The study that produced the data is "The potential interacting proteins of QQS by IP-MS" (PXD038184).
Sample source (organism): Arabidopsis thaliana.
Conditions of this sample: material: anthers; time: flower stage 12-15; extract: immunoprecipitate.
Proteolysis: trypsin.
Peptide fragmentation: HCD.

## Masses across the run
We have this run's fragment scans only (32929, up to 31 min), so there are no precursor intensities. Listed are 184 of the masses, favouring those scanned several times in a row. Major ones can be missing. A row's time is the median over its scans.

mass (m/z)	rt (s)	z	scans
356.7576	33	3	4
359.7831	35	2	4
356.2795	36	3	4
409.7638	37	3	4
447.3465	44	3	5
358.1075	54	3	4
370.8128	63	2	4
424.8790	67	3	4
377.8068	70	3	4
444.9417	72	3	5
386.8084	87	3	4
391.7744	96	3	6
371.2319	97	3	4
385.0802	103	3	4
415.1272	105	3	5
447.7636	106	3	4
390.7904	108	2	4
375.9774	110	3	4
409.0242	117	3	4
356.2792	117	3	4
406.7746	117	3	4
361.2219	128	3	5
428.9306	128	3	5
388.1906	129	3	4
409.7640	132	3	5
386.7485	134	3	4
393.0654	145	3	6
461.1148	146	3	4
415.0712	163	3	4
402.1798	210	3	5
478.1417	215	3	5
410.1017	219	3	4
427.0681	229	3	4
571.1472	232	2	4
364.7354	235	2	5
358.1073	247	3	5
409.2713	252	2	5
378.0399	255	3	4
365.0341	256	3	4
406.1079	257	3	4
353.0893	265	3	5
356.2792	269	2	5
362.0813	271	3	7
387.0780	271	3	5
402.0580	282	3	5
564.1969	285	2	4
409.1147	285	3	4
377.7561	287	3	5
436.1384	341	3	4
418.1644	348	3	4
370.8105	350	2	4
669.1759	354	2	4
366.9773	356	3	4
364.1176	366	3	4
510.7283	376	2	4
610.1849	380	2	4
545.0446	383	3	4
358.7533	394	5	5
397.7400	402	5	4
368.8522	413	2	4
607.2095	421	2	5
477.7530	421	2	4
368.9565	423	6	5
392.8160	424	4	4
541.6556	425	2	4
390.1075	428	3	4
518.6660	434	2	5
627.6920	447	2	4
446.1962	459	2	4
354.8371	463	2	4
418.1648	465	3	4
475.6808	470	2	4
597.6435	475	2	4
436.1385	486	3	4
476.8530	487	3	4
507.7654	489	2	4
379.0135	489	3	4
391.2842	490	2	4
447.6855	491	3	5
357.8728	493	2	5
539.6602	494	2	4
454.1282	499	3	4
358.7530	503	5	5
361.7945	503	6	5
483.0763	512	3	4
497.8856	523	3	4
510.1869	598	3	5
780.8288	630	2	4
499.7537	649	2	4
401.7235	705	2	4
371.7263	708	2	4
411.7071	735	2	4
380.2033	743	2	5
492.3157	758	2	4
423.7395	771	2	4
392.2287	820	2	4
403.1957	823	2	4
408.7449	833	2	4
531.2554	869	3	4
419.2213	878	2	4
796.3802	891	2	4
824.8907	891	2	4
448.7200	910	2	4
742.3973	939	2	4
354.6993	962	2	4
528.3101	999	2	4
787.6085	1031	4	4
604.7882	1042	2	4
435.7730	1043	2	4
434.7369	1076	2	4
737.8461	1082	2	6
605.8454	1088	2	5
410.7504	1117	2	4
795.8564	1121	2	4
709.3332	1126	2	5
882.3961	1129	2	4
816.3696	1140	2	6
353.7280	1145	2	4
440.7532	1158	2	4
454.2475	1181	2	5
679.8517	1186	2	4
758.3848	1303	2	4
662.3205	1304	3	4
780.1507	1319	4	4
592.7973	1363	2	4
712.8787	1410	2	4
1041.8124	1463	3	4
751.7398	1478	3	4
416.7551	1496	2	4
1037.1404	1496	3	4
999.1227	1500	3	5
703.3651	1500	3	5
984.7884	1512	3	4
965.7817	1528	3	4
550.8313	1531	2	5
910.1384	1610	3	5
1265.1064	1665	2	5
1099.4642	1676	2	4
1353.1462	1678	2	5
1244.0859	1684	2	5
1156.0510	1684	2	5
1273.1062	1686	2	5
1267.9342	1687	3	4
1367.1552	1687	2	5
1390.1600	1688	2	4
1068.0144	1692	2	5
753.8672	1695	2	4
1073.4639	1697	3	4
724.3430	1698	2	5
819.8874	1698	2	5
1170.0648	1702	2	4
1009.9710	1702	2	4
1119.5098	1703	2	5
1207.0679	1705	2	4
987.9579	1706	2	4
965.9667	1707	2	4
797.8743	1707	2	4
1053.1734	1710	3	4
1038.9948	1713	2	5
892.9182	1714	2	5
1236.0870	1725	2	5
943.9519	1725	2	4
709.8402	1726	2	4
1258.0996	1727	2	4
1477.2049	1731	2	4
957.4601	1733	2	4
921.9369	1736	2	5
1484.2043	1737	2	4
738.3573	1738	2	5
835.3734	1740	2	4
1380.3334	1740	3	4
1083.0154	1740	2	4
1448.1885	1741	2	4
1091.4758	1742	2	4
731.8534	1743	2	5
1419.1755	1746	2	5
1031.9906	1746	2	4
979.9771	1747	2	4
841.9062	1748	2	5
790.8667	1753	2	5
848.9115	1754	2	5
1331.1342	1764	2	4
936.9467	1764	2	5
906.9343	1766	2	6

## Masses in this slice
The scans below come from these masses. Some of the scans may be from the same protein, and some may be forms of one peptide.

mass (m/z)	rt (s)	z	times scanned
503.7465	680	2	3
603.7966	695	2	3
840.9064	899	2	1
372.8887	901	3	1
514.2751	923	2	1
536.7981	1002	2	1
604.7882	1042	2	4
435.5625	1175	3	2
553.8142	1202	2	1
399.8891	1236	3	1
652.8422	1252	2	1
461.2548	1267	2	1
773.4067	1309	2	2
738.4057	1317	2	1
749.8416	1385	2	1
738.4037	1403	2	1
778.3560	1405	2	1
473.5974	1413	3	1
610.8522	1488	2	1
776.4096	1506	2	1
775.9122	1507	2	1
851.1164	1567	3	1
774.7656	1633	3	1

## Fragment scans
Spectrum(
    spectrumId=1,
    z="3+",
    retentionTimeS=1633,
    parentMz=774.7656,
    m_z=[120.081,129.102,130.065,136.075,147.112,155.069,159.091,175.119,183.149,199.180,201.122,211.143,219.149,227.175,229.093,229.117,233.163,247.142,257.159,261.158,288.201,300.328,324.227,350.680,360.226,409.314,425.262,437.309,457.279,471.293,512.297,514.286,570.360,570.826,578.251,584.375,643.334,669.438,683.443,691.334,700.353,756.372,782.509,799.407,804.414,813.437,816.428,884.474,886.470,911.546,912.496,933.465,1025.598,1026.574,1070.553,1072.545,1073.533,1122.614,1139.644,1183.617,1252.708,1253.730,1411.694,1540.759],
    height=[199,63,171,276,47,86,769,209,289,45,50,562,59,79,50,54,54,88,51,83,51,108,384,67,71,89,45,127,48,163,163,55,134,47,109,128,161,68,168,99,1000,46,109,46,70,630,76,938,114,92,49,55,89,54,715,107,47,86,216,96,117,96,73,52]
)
Suggested sequence: LPIIFVVENNLWAIGMSHLR
Certainty: 98%
From: Pyruvate dehydrogenase E1 component subunit alpha-3, chloroplastic (PDH-E1 ALPHA, O24457)
Peak annotations:
120.081 → imm F
159.091 → imm W
175.119 → y1
183.149 → a2
199.180 → internal II-CO
201.122 → internal VE-CO
211.143 → b2
219.149 → internal FV-CO
227.175 → internal II
229.093 → internal NN
229.117 → internal VE
233.163 → internal IF-CO
247.142 → internal FV
261.158 → internal IF
288.201 → y2
324.227 → b3
350.680 → y6++
360.226 → internal IFV
409.314 → a4
425.262 → y3
437.309 → b4
471.293 → internal PIIF
512.297 → y4
570.360 → internal PIIFV
584.375 → b5
643.334 → y5
683.443 → b6
700.353 → y6
782.509 → b7
813.437 → y7
884.474 → y8
911.546 → b8
1025.598 → b9
1070.553 → y9
1122.614 → b10-NH3
1139.644 → b10
1252.708 → b11
1540.759 → y13

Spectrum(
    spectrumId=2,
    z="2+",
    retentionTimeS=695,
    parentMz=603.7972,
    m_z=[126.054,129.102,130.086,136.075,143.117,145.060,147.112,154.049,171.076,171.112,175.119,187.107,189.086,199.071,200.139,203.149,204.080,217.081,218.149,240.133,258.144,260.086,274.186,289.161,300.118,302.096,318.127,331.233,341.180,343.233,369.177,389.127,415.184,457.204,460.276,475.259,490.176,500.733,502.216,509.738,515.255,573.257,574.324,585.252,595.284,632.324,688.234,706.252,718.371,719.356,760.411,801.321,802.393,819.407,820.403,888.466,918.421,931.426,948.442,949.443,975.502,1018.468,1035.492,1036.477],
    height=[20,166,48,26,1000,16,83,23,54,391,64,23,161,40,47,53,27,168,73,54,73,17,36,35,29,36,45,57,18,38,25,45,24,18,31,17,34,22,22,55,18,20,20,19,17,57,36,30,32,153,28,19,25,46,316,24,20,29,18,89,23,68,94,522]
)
Suggested sequence: AVSETSD(cam)ELAK
Certainty: 70%
Not ruled out: another sequence or form [30%]
From: Chlorophyll a-b binding protein CP26, chloroplastic (LHCB5, Q9XF89), if the peptide is right
Peak annotations:
129.102 → y1-H2O
130.086 → y1-NH3
143.117 → a2
147.112 → y1
171.076 → internal TS-H2O
171.112 → b2
187.107 → internal VS
189.086 → internal TS
199.071 → internal SE-H2O
200.139 → y2-H2O
217.081 → internal SE
218.149 → y2
240.133 → b3-H2O
258.144 → b3
260.086 → internal SD(cam)
300.118 → internal SET-H2O
302.096 → internal D(cam)E
318.127 → internal SET
331.233 → y3
369.177 → b4-H2O
389.127 → internal SD(cam)E
415.184 → internal D(cam)EL
460.276 → y4
490.176 → internal ETSD(cam)
502.216 → internal SD(cam)EL
509.738 → y9-H2O++
595.284 → precursor-NH3++
632.324 → y5
719.356 → y6
802.393 → y7-H2O
820.403 → y7
931.426 → y8-H2O
949.443 → y8
1018.468 → y9-H2O
1036.477 → y9

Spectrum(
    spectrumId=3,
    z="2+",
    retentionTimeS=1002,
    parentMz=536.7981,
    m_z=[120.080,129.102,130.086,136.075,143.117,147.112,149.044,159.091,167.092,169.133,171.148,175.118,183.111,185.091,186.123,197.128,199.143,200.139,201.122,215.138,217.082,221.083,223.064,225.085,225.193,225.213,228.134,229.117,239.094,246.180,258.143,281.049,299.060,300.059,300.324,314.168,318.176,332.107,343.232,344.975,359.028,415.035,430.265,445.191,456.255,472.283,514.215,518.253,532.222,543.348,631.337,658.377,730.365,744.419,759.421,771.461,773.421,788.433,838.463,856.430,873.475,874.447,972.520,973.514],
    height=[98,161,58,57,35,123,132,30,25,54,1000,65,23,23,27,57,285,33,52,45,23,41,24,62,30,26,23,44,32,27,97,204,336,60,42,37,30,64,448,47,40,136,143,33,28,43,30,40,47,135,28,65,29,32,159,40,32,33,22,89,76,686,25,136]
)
Suggested sequence: VVDTDLSPVK
Certainty: 99%
From: Probable carboxylesterase 8 (CXE8, O64640)
Peak annotations:
129.102 → y1-H2O
130.086 → y1-NH3
147.112 → y1
169.133 → internal PV-CO
171.148 → a2
183.111 → internal LS-H2O
185.091 → internal SP
197.128 → internal PV
199.143 → b2
201.122 → internal LS
217.082 → internal DT
229.117 → internal DL
246.180 → y2
314.168 → b3
332.107 → internal DTD
343.232 → y3
430.265 → y4
445.191 → internal DTDL
543.348 → y5
658.377 → y6
730.365 → b7
759.421 → y7
856.430 → y8-H2O
874.447 → y8
973.514 → y9

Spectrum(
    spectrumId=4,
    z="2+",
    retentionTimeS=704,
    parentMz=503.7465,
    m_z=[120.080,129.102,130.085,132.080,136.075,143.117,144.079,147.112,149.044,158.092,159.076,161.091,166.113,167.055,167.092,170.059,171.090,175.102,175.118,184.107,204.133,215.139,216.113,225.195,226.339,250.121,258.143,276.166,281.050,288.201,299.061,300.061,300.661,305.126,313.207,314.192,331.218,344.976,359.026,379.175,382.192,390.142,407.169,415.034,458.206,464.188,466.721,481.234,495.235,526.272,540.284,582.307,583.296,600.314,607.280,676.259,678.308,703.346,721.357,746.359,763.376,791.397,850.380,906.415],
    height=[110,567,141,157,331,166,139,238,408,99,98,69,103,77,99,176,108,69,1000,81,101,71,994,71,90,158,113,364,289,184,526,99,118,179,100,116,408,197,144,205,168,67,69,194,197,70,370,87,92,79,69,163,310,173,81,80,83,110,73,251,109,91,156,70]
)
Suggested sequence: (cam)-WYGPDRR
Certainty: 85%
Not ruled out: another sequence or form [15%]
From: Chlorophyll a-b binding protein CP26, chloroplastic (LHCB5, Q9XF89)
Peak annotations:
136.075 → imm Y
158.092 → y1-NH3
175.118 → y1
216.113 → a1
300.661 → y5++
313.207 → y2-H2O
314.192 → y2-NH3
331.218 → y2
379.175 → a2
382.192 → y6++
407.169 → b2
464.188 → b3
495.235 → precursor-NH3++
526.272 → y4-NH3
582.307 → y5-H2O
583.296 → y5-NH3
600.314 → y5
676.259 → b5
746.359 → y6-NH3
763.376 → y6

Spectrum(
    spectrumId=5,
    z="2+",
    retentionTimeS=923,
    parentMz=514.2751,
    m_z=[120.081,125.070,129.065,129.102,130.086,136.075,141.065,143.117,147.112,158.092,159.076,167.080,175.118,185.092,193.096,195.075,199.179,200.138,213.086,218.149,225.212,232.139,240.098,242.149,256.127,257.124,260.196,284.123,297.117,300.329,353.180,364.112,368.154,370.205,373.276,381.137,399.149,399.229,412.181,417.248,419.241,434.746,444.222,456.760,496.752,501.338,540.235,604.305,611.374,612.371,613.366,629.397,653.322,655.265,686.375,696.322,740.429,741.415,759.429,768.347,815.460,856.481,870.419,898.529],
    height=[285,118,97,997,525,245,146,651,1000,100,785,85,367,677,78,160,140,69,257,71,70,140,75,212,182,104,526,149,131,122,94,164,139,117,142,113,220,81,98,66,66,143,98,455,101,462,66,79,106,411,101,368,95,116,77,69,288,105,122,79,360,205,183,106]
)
Suggested sequence: DPE(cam)QGALLK
Certainty: 90%
From: Chlorophyll a-b binding protein CP26, chloroplastic (LHCB5, Q9XF89)
Peak annotations:
129.065 → internal GA
129.102 → y1-H2O
130.086 → y1-NH3
147.112 → y1
185.092 → a2
195.075 → b2-H2O
213.086 → b2
242.149 → internal GAL
256.127 → internal PE(cam)-CO
257.124 → internal QGA
260.196 → y2
284.123 → internal PE(cam)
370.205 → internal QGAL
373.276 → y3
381.137 → b3-H2O
399.149 → b3
399.229 → y7-H2O++
412.181 → internal PE(cam)Q
456.760 → y8++
501.338 → y5
612.371 → y6-NH3
629.397 → y6
653.322 → internal PE(cam)QGAL
655.265 → b6
768.347 → b7
815.460 → y7

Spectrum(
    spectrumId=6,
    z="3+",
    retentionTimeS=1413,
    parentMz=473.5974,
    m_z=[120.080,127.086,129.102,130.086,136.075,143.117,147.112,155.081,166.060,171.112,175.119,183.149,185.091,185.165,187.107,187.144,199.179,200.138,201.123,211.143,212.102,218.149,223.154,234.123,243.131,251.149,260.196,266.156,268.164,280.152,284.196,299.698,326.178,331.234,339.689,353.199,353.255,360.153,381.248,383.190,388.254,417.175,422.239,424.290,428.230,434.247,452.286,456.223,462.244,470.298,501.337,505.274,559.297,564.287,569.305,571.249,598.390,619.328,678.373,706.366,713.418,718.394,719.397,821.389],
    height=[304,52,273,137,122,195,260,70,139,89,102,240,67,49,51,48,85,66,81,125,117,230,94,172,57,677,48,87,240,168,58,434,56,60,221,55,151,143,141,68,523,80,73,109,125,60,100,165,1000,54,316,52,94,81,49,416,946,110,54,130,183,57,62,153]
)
Suggested sequence: LHPGGPFDPLGLAK
Certainty: 99%
From: Chlorophyll a-b binding protein CP26, chloroplastic (LHCB5, Q9XF89)
Peak annotations:
120.080 → imm F
127.086 → internal PG-CO
129.102 → y1-H2O
130.086 → y1-NH3
143.117 → internal LG-CO
147.112 → y1
155.081 → internal PG
171.112 → internal LG
183.149 → internal PL-CO
200.138 → y2-H2O
201.123 → y2-NH3
211.143 → internal PL
212.102 → internal PGG
218.149 → y2
223.154 → a2
251.149 → b2
268.164 → internal PLG
280.152 → b6++
284.196 → internal LGL
299.698 → y6++
331.234 → y3
360.153 → internal PFD
381.248 → internal PLGL
383.190 → internal DPLG
388.254 → y4
417.175 → internal GPFD
434.247 → a5
452.286 → internal PLGLA
456.223 → internal PGGPF
462.244 → b5
501.337 → y5
559.297 → b6
571.249 → internal PGGPFD
598.390 → y6
678.373 → a7
706.366 → b7
713.418 → y7
821.389 → b8

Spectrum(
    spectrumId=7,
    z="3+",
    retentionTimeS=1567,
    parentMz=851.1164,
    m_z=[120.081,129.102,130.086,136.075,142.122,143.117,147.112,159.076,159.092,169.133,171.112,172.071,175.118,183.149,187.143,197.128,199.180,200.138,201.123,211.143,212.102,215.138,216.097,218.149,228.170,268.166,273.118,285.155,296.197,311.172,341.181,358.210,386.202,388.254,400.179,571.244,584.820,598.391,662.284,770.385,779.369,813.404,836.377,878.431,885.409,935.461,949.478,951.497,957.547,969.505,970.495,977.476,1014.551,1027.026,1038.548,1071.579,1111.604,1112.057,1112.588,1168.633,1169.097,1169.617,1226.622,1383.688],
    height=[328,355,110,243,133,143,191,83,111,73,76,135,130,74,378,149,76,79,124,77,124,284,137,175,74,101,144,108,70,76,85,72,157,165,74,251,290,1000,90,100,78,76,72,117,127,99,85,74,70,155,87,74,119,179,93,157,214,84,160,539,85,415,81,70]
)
Against scan 6, this peptide measures about 1132.56 Da heavier. Shared peaks include that scan's y1, y2, y4 and y6. Moved by the same mass: that scan's b2 to 1383.688 (b12 here).
Suggested sequence: ITNGLDFEDKLHPGGPFDPLGLAK
Certainty: 90%
From: Chlorophyll a-b binding protein CP26, chloroplastic (LHCB5, Q9XF89)
Peak annotations:
120.081 → imm F
129.102 → y1-H2O
130.086 → y1-NH3
143.117 → internal GL-CO
147.112 → y1
171.112 → internal GL
172.071 → internal NG
183.149 → internal PL-CO
187.143 → a2
197.128 → b2-H2O
200.138 → y2-H2O
201.123 → y2-NH3
211.143 → internal PL
212.102 → internal PGG
215.138 → b2
216.097 → internal TN
218.149 → y2
268.166 → internal PLG
273.118 → internal TNG
285.155 → internal NGL
311.172 → b3-H2O
358.210 → a4
386.202 → b4
388.254 → y4
400.179 → internal NGLD
584.820 → y12++
598.391 → y6
969.505 → y18++
977.476 → b18++
1014.551 → y10
1027.026 → y19++
1071.579 → y11
1168.633 → y12
1169.097 → y22++
1383.688 → b12

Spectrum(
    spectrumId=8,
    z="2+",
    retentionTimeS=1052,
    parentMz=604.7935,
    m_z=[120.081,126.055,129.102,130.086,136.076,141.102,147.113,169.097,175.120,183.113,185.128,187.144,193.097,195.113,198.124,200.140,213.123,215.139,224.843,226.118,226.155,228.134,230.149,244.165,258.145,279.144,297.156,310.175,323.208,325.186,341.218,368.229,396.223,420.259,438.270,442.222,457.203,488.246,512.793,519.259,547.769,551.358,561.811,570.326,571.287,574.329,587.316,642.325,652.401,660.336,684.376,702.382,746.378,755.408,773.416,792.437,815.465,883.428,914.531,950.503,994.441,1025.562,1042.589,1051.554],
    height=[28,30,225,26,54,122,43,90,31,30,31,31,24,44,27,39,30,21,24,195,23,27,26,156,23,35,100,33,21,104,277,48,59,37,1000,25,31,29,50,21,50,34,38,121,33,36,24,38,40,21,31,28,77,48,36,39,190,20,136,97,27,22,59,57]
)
Suggested sequence: not identified

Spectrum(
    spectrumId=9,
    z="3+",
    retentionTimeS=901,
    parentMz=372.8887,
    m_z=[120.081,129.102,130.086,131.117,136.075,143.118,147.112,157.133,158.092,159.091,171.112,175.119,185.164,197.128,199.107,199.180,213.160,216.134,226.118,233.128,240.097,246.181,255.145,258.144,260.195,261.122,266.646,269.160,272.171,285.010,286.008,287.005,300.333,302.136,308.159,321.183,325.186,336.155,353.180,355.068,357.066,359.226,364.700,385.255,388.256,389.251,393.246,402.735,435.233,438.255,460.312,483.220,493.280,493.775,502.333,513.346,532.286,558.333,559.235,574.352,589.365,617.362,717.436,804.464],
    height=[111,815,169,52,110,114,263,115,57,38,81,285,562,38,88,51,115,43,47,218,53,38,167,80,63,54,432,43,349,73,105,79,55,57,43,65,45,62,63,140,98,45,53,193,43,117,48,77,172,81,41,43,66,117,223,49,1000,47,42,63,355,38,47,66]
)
Suggested sequence: LQASGFKPLR
Certainty: 85%
Not ruled out: another sequence or form [15%]
From: N-acyl-aliphatic-L-amino acid amidohydrolase (F20D10.340, Q9SZM2)
Peak annotations:
120.081 → imm F
158.092 → y1-NH3
175.119 → y1
359.226 → y6++
385.255 → y3
402.735 → y7++
438.255 → y8++
493.280 → y9-H2O++
493.775 → y9-NH3++
513.346 → y4
717.436 → y6
804.464 → y7

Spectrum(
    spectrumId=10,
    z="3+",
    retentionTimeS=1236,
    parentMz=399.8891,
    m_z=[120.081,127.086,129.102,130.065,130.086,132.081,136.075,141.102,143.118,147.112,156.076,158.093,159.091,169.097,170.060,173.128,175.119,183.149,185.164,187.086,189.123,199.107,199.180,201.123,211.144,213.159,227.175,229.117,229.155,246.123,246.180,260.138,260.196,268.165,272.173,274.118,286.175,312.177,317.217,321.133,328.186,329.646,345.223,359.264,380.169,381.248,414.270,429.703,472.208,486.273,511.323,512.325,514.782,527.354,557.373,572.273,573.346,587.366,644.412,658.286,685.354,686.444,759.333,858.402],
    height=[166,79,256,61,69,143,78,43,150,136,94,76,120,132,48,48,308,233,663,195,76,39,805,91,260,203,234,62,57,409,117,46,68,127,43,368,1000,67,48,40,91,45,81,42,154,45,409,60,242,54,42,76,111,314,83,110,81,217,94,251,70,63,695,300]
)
Suggested sequence: IIIVTWC(cam)HR
Certainty: 99%
From: Tocopherol O-methyltransferase, chloroplastic (VTE4, Q9ZSK1)
Peak annotations:
158.093 → y1-NH3
159.091 → imm W
175.119 → y1
199.180 → a2
227.175 → b2
312.177 → y2
321.133 → y4-NH3++
329.646 → y4++
380.169 → y5++
429.703 → y6++
472.208 → y3
658.286 → y4
759.333 → y5
858.402 → y6

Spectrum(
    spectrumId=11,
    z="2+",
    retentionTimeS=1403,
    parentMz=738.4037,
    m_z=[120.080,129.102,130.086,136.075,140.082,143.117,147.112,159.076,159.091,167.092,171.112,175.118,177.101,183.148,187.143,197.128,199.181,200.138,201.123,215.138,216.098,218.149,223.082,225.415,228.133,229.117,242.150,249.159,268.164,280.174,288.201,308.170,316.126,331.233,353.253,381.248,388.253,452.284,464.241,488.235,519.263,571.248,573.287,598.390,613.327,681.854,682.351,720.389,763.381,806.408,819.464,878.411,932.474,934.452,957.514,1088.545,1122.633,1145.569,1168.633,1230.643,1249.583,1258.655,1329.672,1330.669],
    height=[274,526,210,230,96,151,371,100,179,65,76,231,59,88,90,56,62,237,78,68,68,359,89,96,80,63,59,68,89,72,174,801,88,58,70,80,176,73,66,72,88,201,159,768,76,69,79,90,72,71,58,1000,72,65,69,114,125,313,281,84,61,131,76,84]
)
Against scan 6, the neutral mass is about 57.02 Da heavier. The peaks in common include that scan's y1, y2, y3, y4 and y6. Shifted by that mass: that scan's b2 to 308.170, b5 to 519.263, b7 to 763.381, b8 to 878.411.
Suggested sequence: LH(cam)PGGPFDPLGLAK
Certainty: 60%
Not ruled out: (cam)-LHPGGPFDPLGLAK [15%]; another sequence or form [25%]
The site of the modification is ambiguous.
From: Chlorophyll a-b binding protein CP26, chloroplastic (LHCB5, Q9XF89), if the peptide is right
Peak annotations, assuming the first:
120.080 → imm F
129.102 → y1-H2O
130.086 → y1-NH3
143.117 → internal LG-CO
147.112 → y1
171.112 → internal LG
200.138 → y2-H2O
201.123 → y2-NH3
218.149 → y2
242.150 → internal GLA
268.164 → internal PLG
280.174 → a2
308.170 → b2
331.233 → y3
381.248 → internal PLGL
388.253 → y4
452.284 → internal PLGLA
488.235 → b9++
519.263 → b5
571.248 → internal PGGPFD
573.287 → b11++
598.390 → y6
681.854 → y13++
682.351 → y13++ isotope
763.381 → b7
878.411 → b8
1088.545 → b10
1145.569 → b11
1168.633 → y12
1258.655 → b12

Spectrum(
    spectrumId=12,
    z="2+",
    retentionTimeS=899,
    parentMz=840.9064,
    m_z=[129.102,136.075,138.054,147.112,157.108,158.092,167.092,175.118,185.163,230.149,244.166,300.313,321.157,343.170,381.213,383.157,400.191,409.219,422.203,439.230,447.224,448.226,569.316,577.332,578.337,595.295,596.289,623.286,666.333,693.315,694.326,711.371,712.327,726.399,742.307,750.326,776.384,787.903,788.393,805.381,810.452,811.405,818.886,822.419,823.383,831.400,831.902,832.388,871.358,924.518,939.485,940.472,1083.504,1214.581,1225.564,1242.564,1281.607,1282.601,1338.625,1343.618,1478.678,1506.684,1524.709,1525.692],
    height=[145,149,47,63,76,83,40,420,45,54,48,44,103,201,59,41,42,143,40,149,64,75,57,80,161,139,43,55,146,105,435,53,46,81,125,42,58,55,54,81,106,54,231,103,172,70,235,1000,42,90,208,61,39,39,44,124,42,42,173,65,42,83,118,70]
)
Suggested sequence: RGEGPTLVEC(cam)E(me)TYR
Certainty: 90%
From: Pyruvate dehydrogenase E1 component subunit alpha-3, chloroplastic (PDH-E1 ALPHA, O24457)
Peak annotations:
136.075 → imm Y
157.108 → y1-H2O
158.092 → y1-NH3
175.118 → y1
321.157 → y2-NH3
343.170 → b3
400.191 → b4
422.203 → y3-NH3
439.230 → y3
711.371 → b7
742.307 → y5
810.452 → b8
831.902 → precursor-H2O++
832.388 → precursor-NH3++
871.358 → y6
939.485 → b9
1083.504 → y8
1214.581 → a11
1242.564 → b11
1281.607 → y10
1282.601 → y10 isotope
1338.625 → y11
1343.618 → b12
1478.678 → a13
1506.684 → b13
1524.709 → y13

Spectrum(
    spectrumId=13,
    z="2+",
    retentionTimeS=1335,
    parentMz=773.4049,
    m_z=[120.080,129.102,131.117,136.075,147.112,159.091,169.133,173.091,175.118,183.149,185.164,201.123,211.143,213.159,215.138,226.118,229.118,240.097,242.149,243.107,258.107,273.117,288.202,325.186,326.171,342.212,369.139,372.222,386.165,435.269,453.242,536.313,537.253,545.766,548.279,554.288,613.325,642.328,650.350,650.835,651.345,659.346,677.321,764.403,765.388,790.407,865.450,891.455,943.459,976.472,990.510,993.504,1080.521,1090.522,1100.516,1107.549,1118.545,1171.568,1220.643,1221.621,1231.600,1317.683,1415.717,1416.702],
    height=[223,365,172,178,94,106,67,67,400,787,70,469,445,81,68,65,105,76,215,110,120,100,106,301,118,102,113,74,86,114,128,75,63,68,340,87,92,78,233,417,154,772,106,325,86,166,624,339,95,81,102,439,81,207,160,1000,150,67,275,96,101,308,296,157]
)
Suggested sequence: DIPLNQTNNTFIR
Certainty: 99%
From: Probable carboxylesterase 8 (CXE8, O64640)
Peak annotations:
120.080 → imm F
175.118 → y1
183.149 → internal IP-CO
201.123 → a2
211.143 → internal IP
229.118 → b2
243.107 → internal NQ
288.202 → y2
325.186 → internal PLN
326.171 → b3
435.269 → y3
453.242 → internal PLNQ
536.313 → y4
545.766 → y9-NH3++
554.288 → internal PLNQT
650.835 → y11-NH3++
659.346 → y11++
764.403 → y6
865.450 → y7
976.472 → y8-NH3
993.504 → y8
1090.522 → y9-NH3
1107.549 → y9
1220.643 → y10
1317.683 → y11

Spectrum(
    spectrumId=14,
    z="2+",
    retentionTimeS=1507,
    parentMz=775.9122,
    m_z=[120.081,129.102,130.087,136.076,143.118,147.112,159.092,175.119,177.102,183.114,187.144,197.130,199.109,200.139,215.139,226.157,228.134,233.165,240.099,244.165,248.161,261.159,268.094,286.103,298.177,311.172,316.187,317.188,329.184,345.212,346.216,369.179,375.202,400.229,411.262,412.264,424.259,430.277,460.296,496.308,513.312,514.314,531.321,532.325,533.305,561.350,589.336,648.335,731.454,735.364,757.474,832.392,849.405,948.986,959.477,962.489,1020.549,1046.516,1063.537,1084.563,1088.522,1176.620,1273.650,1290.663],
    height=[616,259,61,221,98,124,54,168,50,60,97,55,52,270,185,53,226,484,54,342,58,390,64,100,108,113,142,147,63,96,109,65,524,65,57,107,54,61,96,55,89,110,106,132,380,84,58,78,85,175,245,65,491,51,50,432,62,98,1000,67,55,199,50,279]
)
Suggested sequence: FLNITLNSDGSLTR
Certainty: 99%
From: Probable carboxylesterase 8 (CXE8, O64640)
Peak annotations:
120.081 → imm F
175.119 → y1
187.144 → internal IT-CO
197.130 → internal IT-H2O
200.139 → internal LN-CO
215.139 → internal IT
228.134 → internal LN
233.165 → a2
261.159 → b2
311.172 → internal NIT-H2O
329.184 → internal NIT
375.202 → b3
533.305 → y5
589.336 → b5
648.335 → y6
735.364 → y7
849.405 → y8
962.489 → y9
1046.516 → y10-NH3
1063.537 → y10
1176.620 → y11
1290.663 → y12

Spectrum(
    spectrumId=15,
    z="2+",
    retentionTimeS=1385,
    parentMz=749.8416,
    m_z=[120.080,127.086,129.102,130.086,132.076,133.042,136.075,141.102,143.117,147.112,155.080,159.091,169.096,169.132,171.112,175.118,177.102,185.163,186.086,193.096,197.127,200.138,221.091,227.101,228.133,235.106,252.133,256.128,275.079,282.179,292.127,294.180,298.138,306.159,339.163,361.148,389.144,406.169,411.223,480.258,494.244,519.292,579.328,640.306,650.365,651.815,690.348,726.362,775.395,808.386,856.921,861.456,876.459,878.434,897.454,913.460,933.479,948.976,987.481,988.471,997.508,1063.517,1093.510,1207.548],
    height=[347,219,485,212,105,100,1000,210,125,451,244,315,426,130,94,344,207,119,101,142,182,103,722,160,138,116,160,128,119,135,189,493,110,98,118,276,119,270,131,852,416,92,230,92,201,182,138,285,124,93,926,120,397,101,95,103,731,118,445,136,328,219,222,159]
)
Suggested sequence: YGANC(cam)GPEAVWFK
Certainty: 99%
From: Chlorophyll a-b binding protein CP26, chloroplastic (LHCB5, Q9XF89)
Peak annotations:
120.080 → imm F
127.086 → internal GP-CO
129.102 → y1-H2O
130.086 → y1-NH3
133.042 → imm C(cam)
136.075 → imm Y
143.117 → internal AV-CO
147.112 → y1
155.080 → internal GP
159.091 → imm W
171.112 → internal AV
186.086 → internal AN
193.096 → a2
221.091 → b2
227.101 → internal PE
275.079 → internal NC(cam)
292.127 → b3
294.180 → y2
298.138 → internal PEA
389.144 → b4-NH3
406.169 → b4
480.258 → y3
579.328 → y4
650.365 → y5
876.459 → y7
933.479 → y8
1093.510 → y9
1207.548 → y10

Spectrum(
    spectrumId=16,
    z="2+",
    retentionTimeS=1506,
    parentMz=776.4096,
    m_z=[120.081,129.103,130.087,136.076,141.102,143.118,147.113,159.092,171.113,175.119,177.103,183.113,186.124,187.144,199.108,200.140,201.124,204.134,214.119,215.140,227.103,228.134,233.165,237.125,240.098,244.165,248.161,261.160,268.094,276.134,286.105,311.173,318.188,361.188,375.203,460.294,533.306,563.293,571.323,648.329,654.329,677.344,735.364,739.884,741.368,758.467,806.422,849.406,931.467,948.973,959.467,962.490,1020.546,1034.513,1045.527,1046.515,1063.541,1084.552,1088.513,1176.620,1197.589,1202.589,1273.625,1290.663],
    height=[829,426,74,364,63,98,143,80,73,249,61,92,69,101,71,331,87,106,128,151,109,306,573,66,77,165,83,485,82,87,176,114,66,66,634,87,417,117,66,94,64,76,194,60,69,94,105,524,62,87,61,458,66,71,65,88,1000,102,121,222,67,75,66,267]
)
Suggested sequence: FLNITLNSDGSLTR picked at isotope +1
Certainty: 99%
From: Probable carboxylesterase 8 (CXE8, O64640)
Peak annotations:
120.081 → imm F
175.119 → y1
183.113 → internal SL-H2O
187.144 → internal IT-CO
200.140 → internal LN-CO
201.124 → internal SL
215.140 → internal IT
228.134 → internal LN
233.165 → a2
261.160 → b2
375.203 → b3
533.306 → y5
571.323 → b5-H2O
648.329 → y6
735.364 → y7
849.406 → y8
962.490 → y9
1045.527 → y10-H2O
1046.515 → y10-NH3
1063.541 → y10
1176.620 → y11
1273.625 → y12-NH3
1290.663 → y12

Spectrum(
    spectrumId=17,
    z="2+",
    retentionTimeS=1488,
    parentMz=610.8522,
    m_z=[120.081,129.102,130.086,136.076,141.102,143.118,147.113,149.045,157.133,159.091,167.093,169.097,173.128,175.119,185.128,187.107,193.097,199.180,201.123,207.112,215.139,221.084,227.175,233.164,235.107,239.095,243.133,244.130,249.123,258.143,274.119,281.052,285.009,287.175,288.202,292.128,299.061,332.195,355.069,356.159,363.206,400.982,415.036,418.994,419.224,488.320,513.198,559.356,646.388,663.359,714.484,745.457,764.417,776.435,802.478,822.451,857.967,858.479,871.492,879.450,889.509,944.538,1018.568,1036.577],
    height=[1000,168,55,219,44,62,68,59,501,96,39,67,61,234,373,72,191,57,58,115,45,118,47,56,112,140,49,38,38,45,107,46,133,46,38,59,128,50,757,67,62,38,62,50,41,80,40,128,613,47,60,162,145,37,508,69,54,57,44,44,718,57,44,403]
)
Suggested sequence: ALFSGVSATVLR
Certainty: 99%
From: Mitochondrial uncoupling protein 5 (PUMP5, Q9SJY5)
Peak annotations:
120.081 → imm F
157.133 → a2
169.097 → internal VS-H2O
173.128 → internal TV-CO
175.119 → y1
185.128 → b2
187.107 → internal VS
201.123 → internal TV
207.112 → internal FS-CO
235.107 → internal FS
244.130 → internal SGV
258.143 → internal VSA
274.119 → internal FSG-H2O
288.202 → y2
292.128 → internal FSG
332.195 → b3
419.224 → b4
488.320 → y4
559.356 → y5
646.388 → y6
745.457 → y7
802.478 → y8
871.492 → y9-H2O
889.509 → y9
1018.568 → y10-H2O
1036.577 → y10

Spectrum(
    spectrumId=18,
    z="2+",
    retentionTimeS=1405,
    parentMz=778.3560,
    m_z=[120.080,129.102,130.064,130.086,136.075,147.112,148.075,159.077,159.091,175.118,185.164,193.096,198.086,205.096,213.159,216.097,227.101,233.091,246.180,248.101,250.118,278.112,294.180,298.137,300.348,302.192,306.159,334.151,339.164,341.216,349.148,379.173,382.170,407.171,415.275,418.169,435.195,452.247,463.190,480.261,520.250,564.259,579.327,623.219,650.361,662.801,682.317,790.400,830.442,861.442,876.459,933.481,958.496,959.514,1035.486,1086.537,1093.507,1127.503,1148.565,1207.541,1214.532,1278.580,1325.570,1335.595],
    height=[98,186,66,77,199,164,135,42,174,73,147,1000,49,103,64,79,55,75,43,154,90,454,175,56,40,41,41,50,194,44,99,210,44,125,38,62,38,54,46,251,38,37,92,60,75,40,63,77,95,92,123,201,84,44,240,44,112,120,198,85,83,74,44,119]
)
Compared with scan 15, the neutral mass is about 57.03 Da heavier. Shared peaks include that scan's y2, y3, y4, y5, y7, y8, y9 and y10. Moved by the same mass: that scan's b2 to 278.112, b3 to 349.148, b4 to 463.190.
Suggested sequence: (cam)-YGANC(cam)GPEAVWFK
Certainty: 85%
Not ruled out: another sequence or form [15%]
From: Chlorophyll a-b binding protein CP26, chloroplastic (LHCB5, Q9XF89)
Peak annotations:
120.080 → imm F
129.102 → y1-H2O
130.086 → y1-NH3
136.075 → imm Y
147.112 → y1
159.091 → imm W
193.096 → a1
227.101 → internal PE
250.118 → a2
278.112 → b2
294.180 → y2
298.137 → internal PEA
306.159 → internal WF-CO
334.151 → internal WF
349.148 → b3
435.195 → a4
463.190 → b4
480.261 → y3
579.327 → y4
623.219 → b5
650.361 → y5
876.459 → y7
933.481 → y8
1093.507 → y9
1207.541 → y10
1278.580 → y11
1335.595 → y12

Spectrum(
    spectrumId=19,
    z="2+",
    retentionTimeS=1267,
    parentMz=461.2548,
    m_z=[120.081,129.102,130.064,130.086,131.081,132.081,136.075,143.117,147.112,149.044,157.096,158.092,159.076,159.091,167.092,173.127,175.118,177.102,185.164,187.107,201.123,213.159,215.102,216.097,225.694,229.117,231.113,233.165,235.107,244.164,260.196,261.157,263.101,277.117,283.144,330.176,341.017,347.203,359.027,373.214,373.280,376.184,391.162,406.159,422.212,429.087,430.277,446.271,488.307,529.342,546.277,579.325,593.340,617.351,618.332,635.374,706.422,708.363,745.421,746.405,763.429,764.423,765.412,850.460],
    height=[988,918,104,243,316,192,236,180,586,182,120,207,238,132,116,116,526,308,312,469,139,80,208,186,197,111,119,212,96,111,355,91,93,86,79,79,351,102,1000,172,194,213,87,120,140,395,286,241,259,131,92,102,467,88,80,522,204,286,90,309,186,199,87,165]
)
Suggested sequence: ASQFDLLK
Certainty: 99%
From: N-acyl-aliphatic-L-amino acid amidohydrolase (F20D10.340, Q9SZM2)
Peak annotations:
120.081 → imm F
129.102 → y1-H2O
130.086 → y1-NH3
131.081 → a2
147.112 → y1
159.076 → b2
260.196 → y2
373.214 → y6-H2O++
373.280 → y3
376.184 → internal FDL
391.162 → internal QFD
488.307 → y4
635.374 → y5
745.421 → y6-H2O
746.405 → y6-NH3
763.429 → y6
850.460 → y7

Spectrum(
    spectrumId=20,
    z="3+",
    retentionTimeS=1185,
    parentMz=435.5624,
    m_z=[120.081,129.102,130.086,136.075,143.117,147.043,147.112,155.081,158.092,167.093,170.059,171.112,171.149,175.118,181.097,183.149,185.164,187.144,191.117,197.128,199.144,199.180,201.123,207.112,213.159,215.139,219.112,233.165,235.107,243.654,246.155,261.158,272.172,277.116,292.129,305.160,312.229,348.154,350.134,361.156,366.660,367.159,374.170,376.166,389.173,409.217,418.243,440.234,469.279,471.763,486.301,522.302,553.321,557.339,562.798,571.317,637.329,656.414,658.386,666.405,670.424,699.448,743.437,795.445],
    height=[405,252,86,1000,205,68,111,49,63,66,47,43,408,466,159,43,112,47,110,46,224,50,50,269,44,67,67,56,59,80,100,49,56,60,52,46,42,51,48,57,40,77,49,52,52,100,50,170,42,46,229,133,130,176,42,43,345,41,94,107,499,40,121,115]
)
Suggested sequence: YQAFELIH(cam)AR
Certainty: 90%
From: Chlorophyll a-b binding protein CP26, chloroplastic (LHCB5, Q9XF89)
Peak annotations:
120.081 → imm F
136.075 → imm Y
158.092 → y1-NH3
175.118 → y1
246.155 → y2
292.129 → b2
348.154 → internal AFE
440.234 → y3
471.763 → y7++
553.321 → y4
562.798 → y9-NH3++
571.317 → y9++
666.405 → y5
795.445 → y6

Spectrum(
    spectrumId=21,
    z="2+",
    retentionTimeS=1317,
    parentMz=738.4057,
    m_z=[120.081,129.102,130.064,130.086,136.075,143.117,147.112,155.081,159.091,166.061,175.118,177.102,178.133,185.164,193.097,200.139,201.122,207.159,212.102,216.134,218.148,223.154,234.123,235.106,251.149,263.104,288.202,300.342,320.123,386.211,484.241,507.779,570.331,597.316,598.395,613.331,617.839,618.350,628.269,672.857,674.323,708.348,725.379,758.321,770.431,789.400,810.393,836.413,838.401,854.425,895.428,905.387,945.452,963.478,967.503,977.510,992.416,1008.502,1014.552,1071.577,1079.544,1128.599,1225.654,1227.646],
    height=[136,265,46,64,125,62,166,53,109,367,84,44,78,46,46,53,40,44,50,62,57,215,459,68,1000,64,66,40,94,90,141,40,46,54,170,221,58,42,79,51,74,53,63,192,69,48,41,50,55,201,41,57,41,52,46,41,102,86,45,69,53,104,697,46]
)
Relative to scan 6, this peptide measures about 57.03 Da heavier. Shared peaks include scan 6's b2, y1, y2 and y6. Shifted by that mass: that scan's y7 to 770.431.
Suggested sequence: LHPGGPFD(cam)PLGLAK
Certainty: 90%
From: Chlorophyll a-b binding protein CP26, chloroplastic (LHCB5, Q9XF89)
Peak annotations:
120.081 → imm F
129.102 → y1-H2O
130.086 → y1-NH3
147.112 → y1
155.081 → internal PG
200.139 → y2-H2O
201.122 → y2-NH3
212.102 → internal PGG
218.148 → y2
223.154 → a2
251.149 → b2
320.123 → internal FD(cam)
507.779 → y9++
598.395 → y6
613.331 → y12++
628.269 → internal PGGPFD(cam)
672.857 → y13-H2O++
770.431 → y7
1014.552 → y9
1071.577 → y10
1128.599 → y11
1225.654 → y12

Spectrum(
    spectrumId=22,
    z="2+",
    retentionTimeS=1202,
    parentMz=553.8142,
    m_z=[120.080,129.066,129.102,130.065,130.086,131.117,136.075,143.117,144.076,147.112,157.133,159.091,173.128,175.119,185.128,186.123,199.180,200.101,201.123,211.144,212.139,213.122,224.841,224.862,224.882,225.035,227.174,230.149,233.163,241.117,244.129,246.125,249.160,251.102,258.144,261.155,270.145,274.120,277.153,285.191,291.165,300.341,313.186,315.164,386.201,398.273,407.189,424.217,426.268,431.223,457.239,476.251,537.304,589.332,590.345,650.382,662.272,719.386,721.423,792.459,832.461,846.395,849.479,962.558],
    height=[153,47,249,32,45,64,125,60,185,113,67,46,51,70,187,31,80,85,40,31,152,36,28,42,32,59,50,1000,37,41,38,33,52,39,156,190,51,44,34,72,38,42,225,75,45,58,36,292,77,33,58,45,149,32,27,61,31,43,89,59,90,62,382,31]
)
Suggested sequence: (cam)-SLGAAIIYNK
Certainty: 75%
Not ruled out: another sequence or form [25%]
From: Aquaporin PIP1-1 (PIP1-1, P61837) (or a close relative), if the peptide is right
Peak annotations:
129.066 → internal GA
129.102 → y1-H2O
130.086 → y1-NH3
136.075 → imm Y
147.112 → y1
157.133 → internal AI-CO
185.128 → internal AI
199.180 → internal II-CO
200.101 → internal GAA
227.174 → internal II
230.149 → a2
244.129 → y2-NH3
249.160 → internal IY-CO
258.144 → b2
261.155 → y2
277.153 → internal IY
313.186 → internal LGAA
315.164 → b3
386.201 → b4
407.189 → y3-NH3
424.217 → y3
457.239 → b5
537.304 → y4
650.382 → y5
721.423 → y6
792.459 → y7
832.461 → y8-NH3
849.479 → y8
962.558 → y9

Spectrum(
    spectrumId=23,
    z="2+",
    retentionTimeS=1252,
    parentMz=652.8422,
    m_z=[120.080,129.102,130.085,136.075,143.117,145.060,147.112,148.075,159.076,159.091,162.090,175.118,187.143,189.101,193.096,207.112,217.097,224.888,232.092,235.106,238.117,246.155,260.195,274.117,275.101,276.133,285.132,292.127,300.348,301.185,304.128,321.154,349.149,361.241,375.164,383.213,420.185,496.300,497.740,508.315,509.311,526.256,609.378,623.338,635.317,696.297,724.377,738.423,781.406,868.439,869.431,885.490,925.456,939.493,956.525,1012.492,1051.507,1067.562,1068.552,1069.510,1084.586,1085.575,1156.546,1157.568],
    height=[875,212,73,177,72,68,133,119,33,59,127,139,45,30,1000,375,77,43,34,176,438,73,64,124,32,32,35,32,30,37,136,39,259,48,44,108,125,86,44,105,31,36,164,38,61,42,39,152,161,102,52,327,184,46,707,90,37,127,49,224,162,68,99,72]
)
Suggested sequence: (cam)-YQAFELIHAR
Certainty: 85%
Not ruled out: another sequence or form [15%]
From: Chlorophyll a-b binding protein CP26, chloroplastic (LHCB5, Q9XF89)
Peak annotations:
120.080 → imm F
136.075 → imm Y
175.118 → y1
193.096 → a1
246.155 → y2
321.154 → a2
349.149 → b2
383.213 → y3
420.185 → b3
496.300 → y4
609.378 → y5
696.297 → b5
738.423 → y6
885.490 → y7
939.493 → y8-NH3
956.525 → y8
1067.562 → y9-NH3
1084.586 → y9

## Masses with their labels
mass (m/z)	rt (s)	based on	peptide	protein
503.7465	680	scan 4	(cam)-WYGPDRR	LHCB5
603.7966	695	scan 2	AVSETSD(cam)ELAK (uncertain)	LHCB5, if the peptide is right
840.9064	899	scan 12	RGEGPTLVEC(cam)E(me)TYR	PDH-E1 ALPHA
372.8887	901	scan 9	LQASGFKPLR	F20D10.340
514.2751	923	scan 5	DPE(cam)QGALLK	LHCB5
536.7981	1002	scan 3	VVDTDLSPVK	CXE8
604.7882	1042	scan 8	unknown	-
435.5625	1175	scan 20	YQAFELIH(cam)AR	LHCB5
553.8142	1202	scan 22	(cam)-SLGAAIIYNK (uncertain)	PIP1-1 (or a close relative), if the peptide is right
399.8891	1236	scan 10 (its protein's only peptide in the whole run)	IIIVTWC(cam)HR	VTE4 (rests on one peptide)
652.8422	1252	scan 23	(cam)-YQAFELIHAR	LHCB5
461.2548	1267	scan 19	ASQFDLLK	F20D10.340
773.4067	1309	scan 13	DIPLNQTNNTFIR	CXE8
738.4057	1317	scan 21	LHPGGPFD(cam)PLGLAK	LHCB5
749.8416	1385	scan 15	YGANC(cam)GPEAVWFK	LHCB5
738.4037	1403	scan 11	LH(cam)PGGPFDPLGLAK (uncertain)	LHCB5, if the peptide is right
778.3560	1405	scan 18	(cam)-YGANC(cam)GPEAVWFK	LHCB5
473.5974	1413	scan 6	LHPGGPFDPLGLAK	LHCB5
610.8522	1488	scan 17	ALFSGVSATVLR	PUMP5
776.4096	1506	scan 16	FLNITLNSDGSLTR picked at isotope +1	CXE8
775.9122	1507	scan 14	FLNITLNSDGSLTR	CXE8
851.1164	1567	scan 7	ITNGLDFEDKLHPGGPFDPLGLAK	LHCB5
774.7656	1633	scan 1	LPIIFVVENNLWAIGMSHLR	PDH-E1 ALPHA

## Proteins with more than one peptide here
- Scans 1 and 12: 2 peptides of Pyruvate dehydrogenase E1 component subunit alpha-3, chloroplastic (PDH-E1 ALPHA, O24457). These scans cover residues 247-266 and 308-321 of its 428 residues.
- Scans 3, 13, 14 and 16: 3 peptides of Probable carboxylesterase 8 (CXE8, O64640). These scans cover residues 13-26, 41-53 and 174-183 of its 329 residues.
- Scans 4, 5, 6, 7, 15, 18, 20, 21 and 23: 6 peptides of Chlorophyll a-b binding protein CP26, chloroplastic (LHCB5, Q9XF89). These scans cover residues 62-68, 110-119, 137-149 and 190-222 of its 280 residues. Scans 2 and 11 may belong here too.
- Scans 9 and 19: 2 peptides of N-acyl-aliphatic-L-amino acid amidohydrolase (F20D10.340, Q9SZM2). These scans cover residues 140-149 and 243-250 of its 753 residues.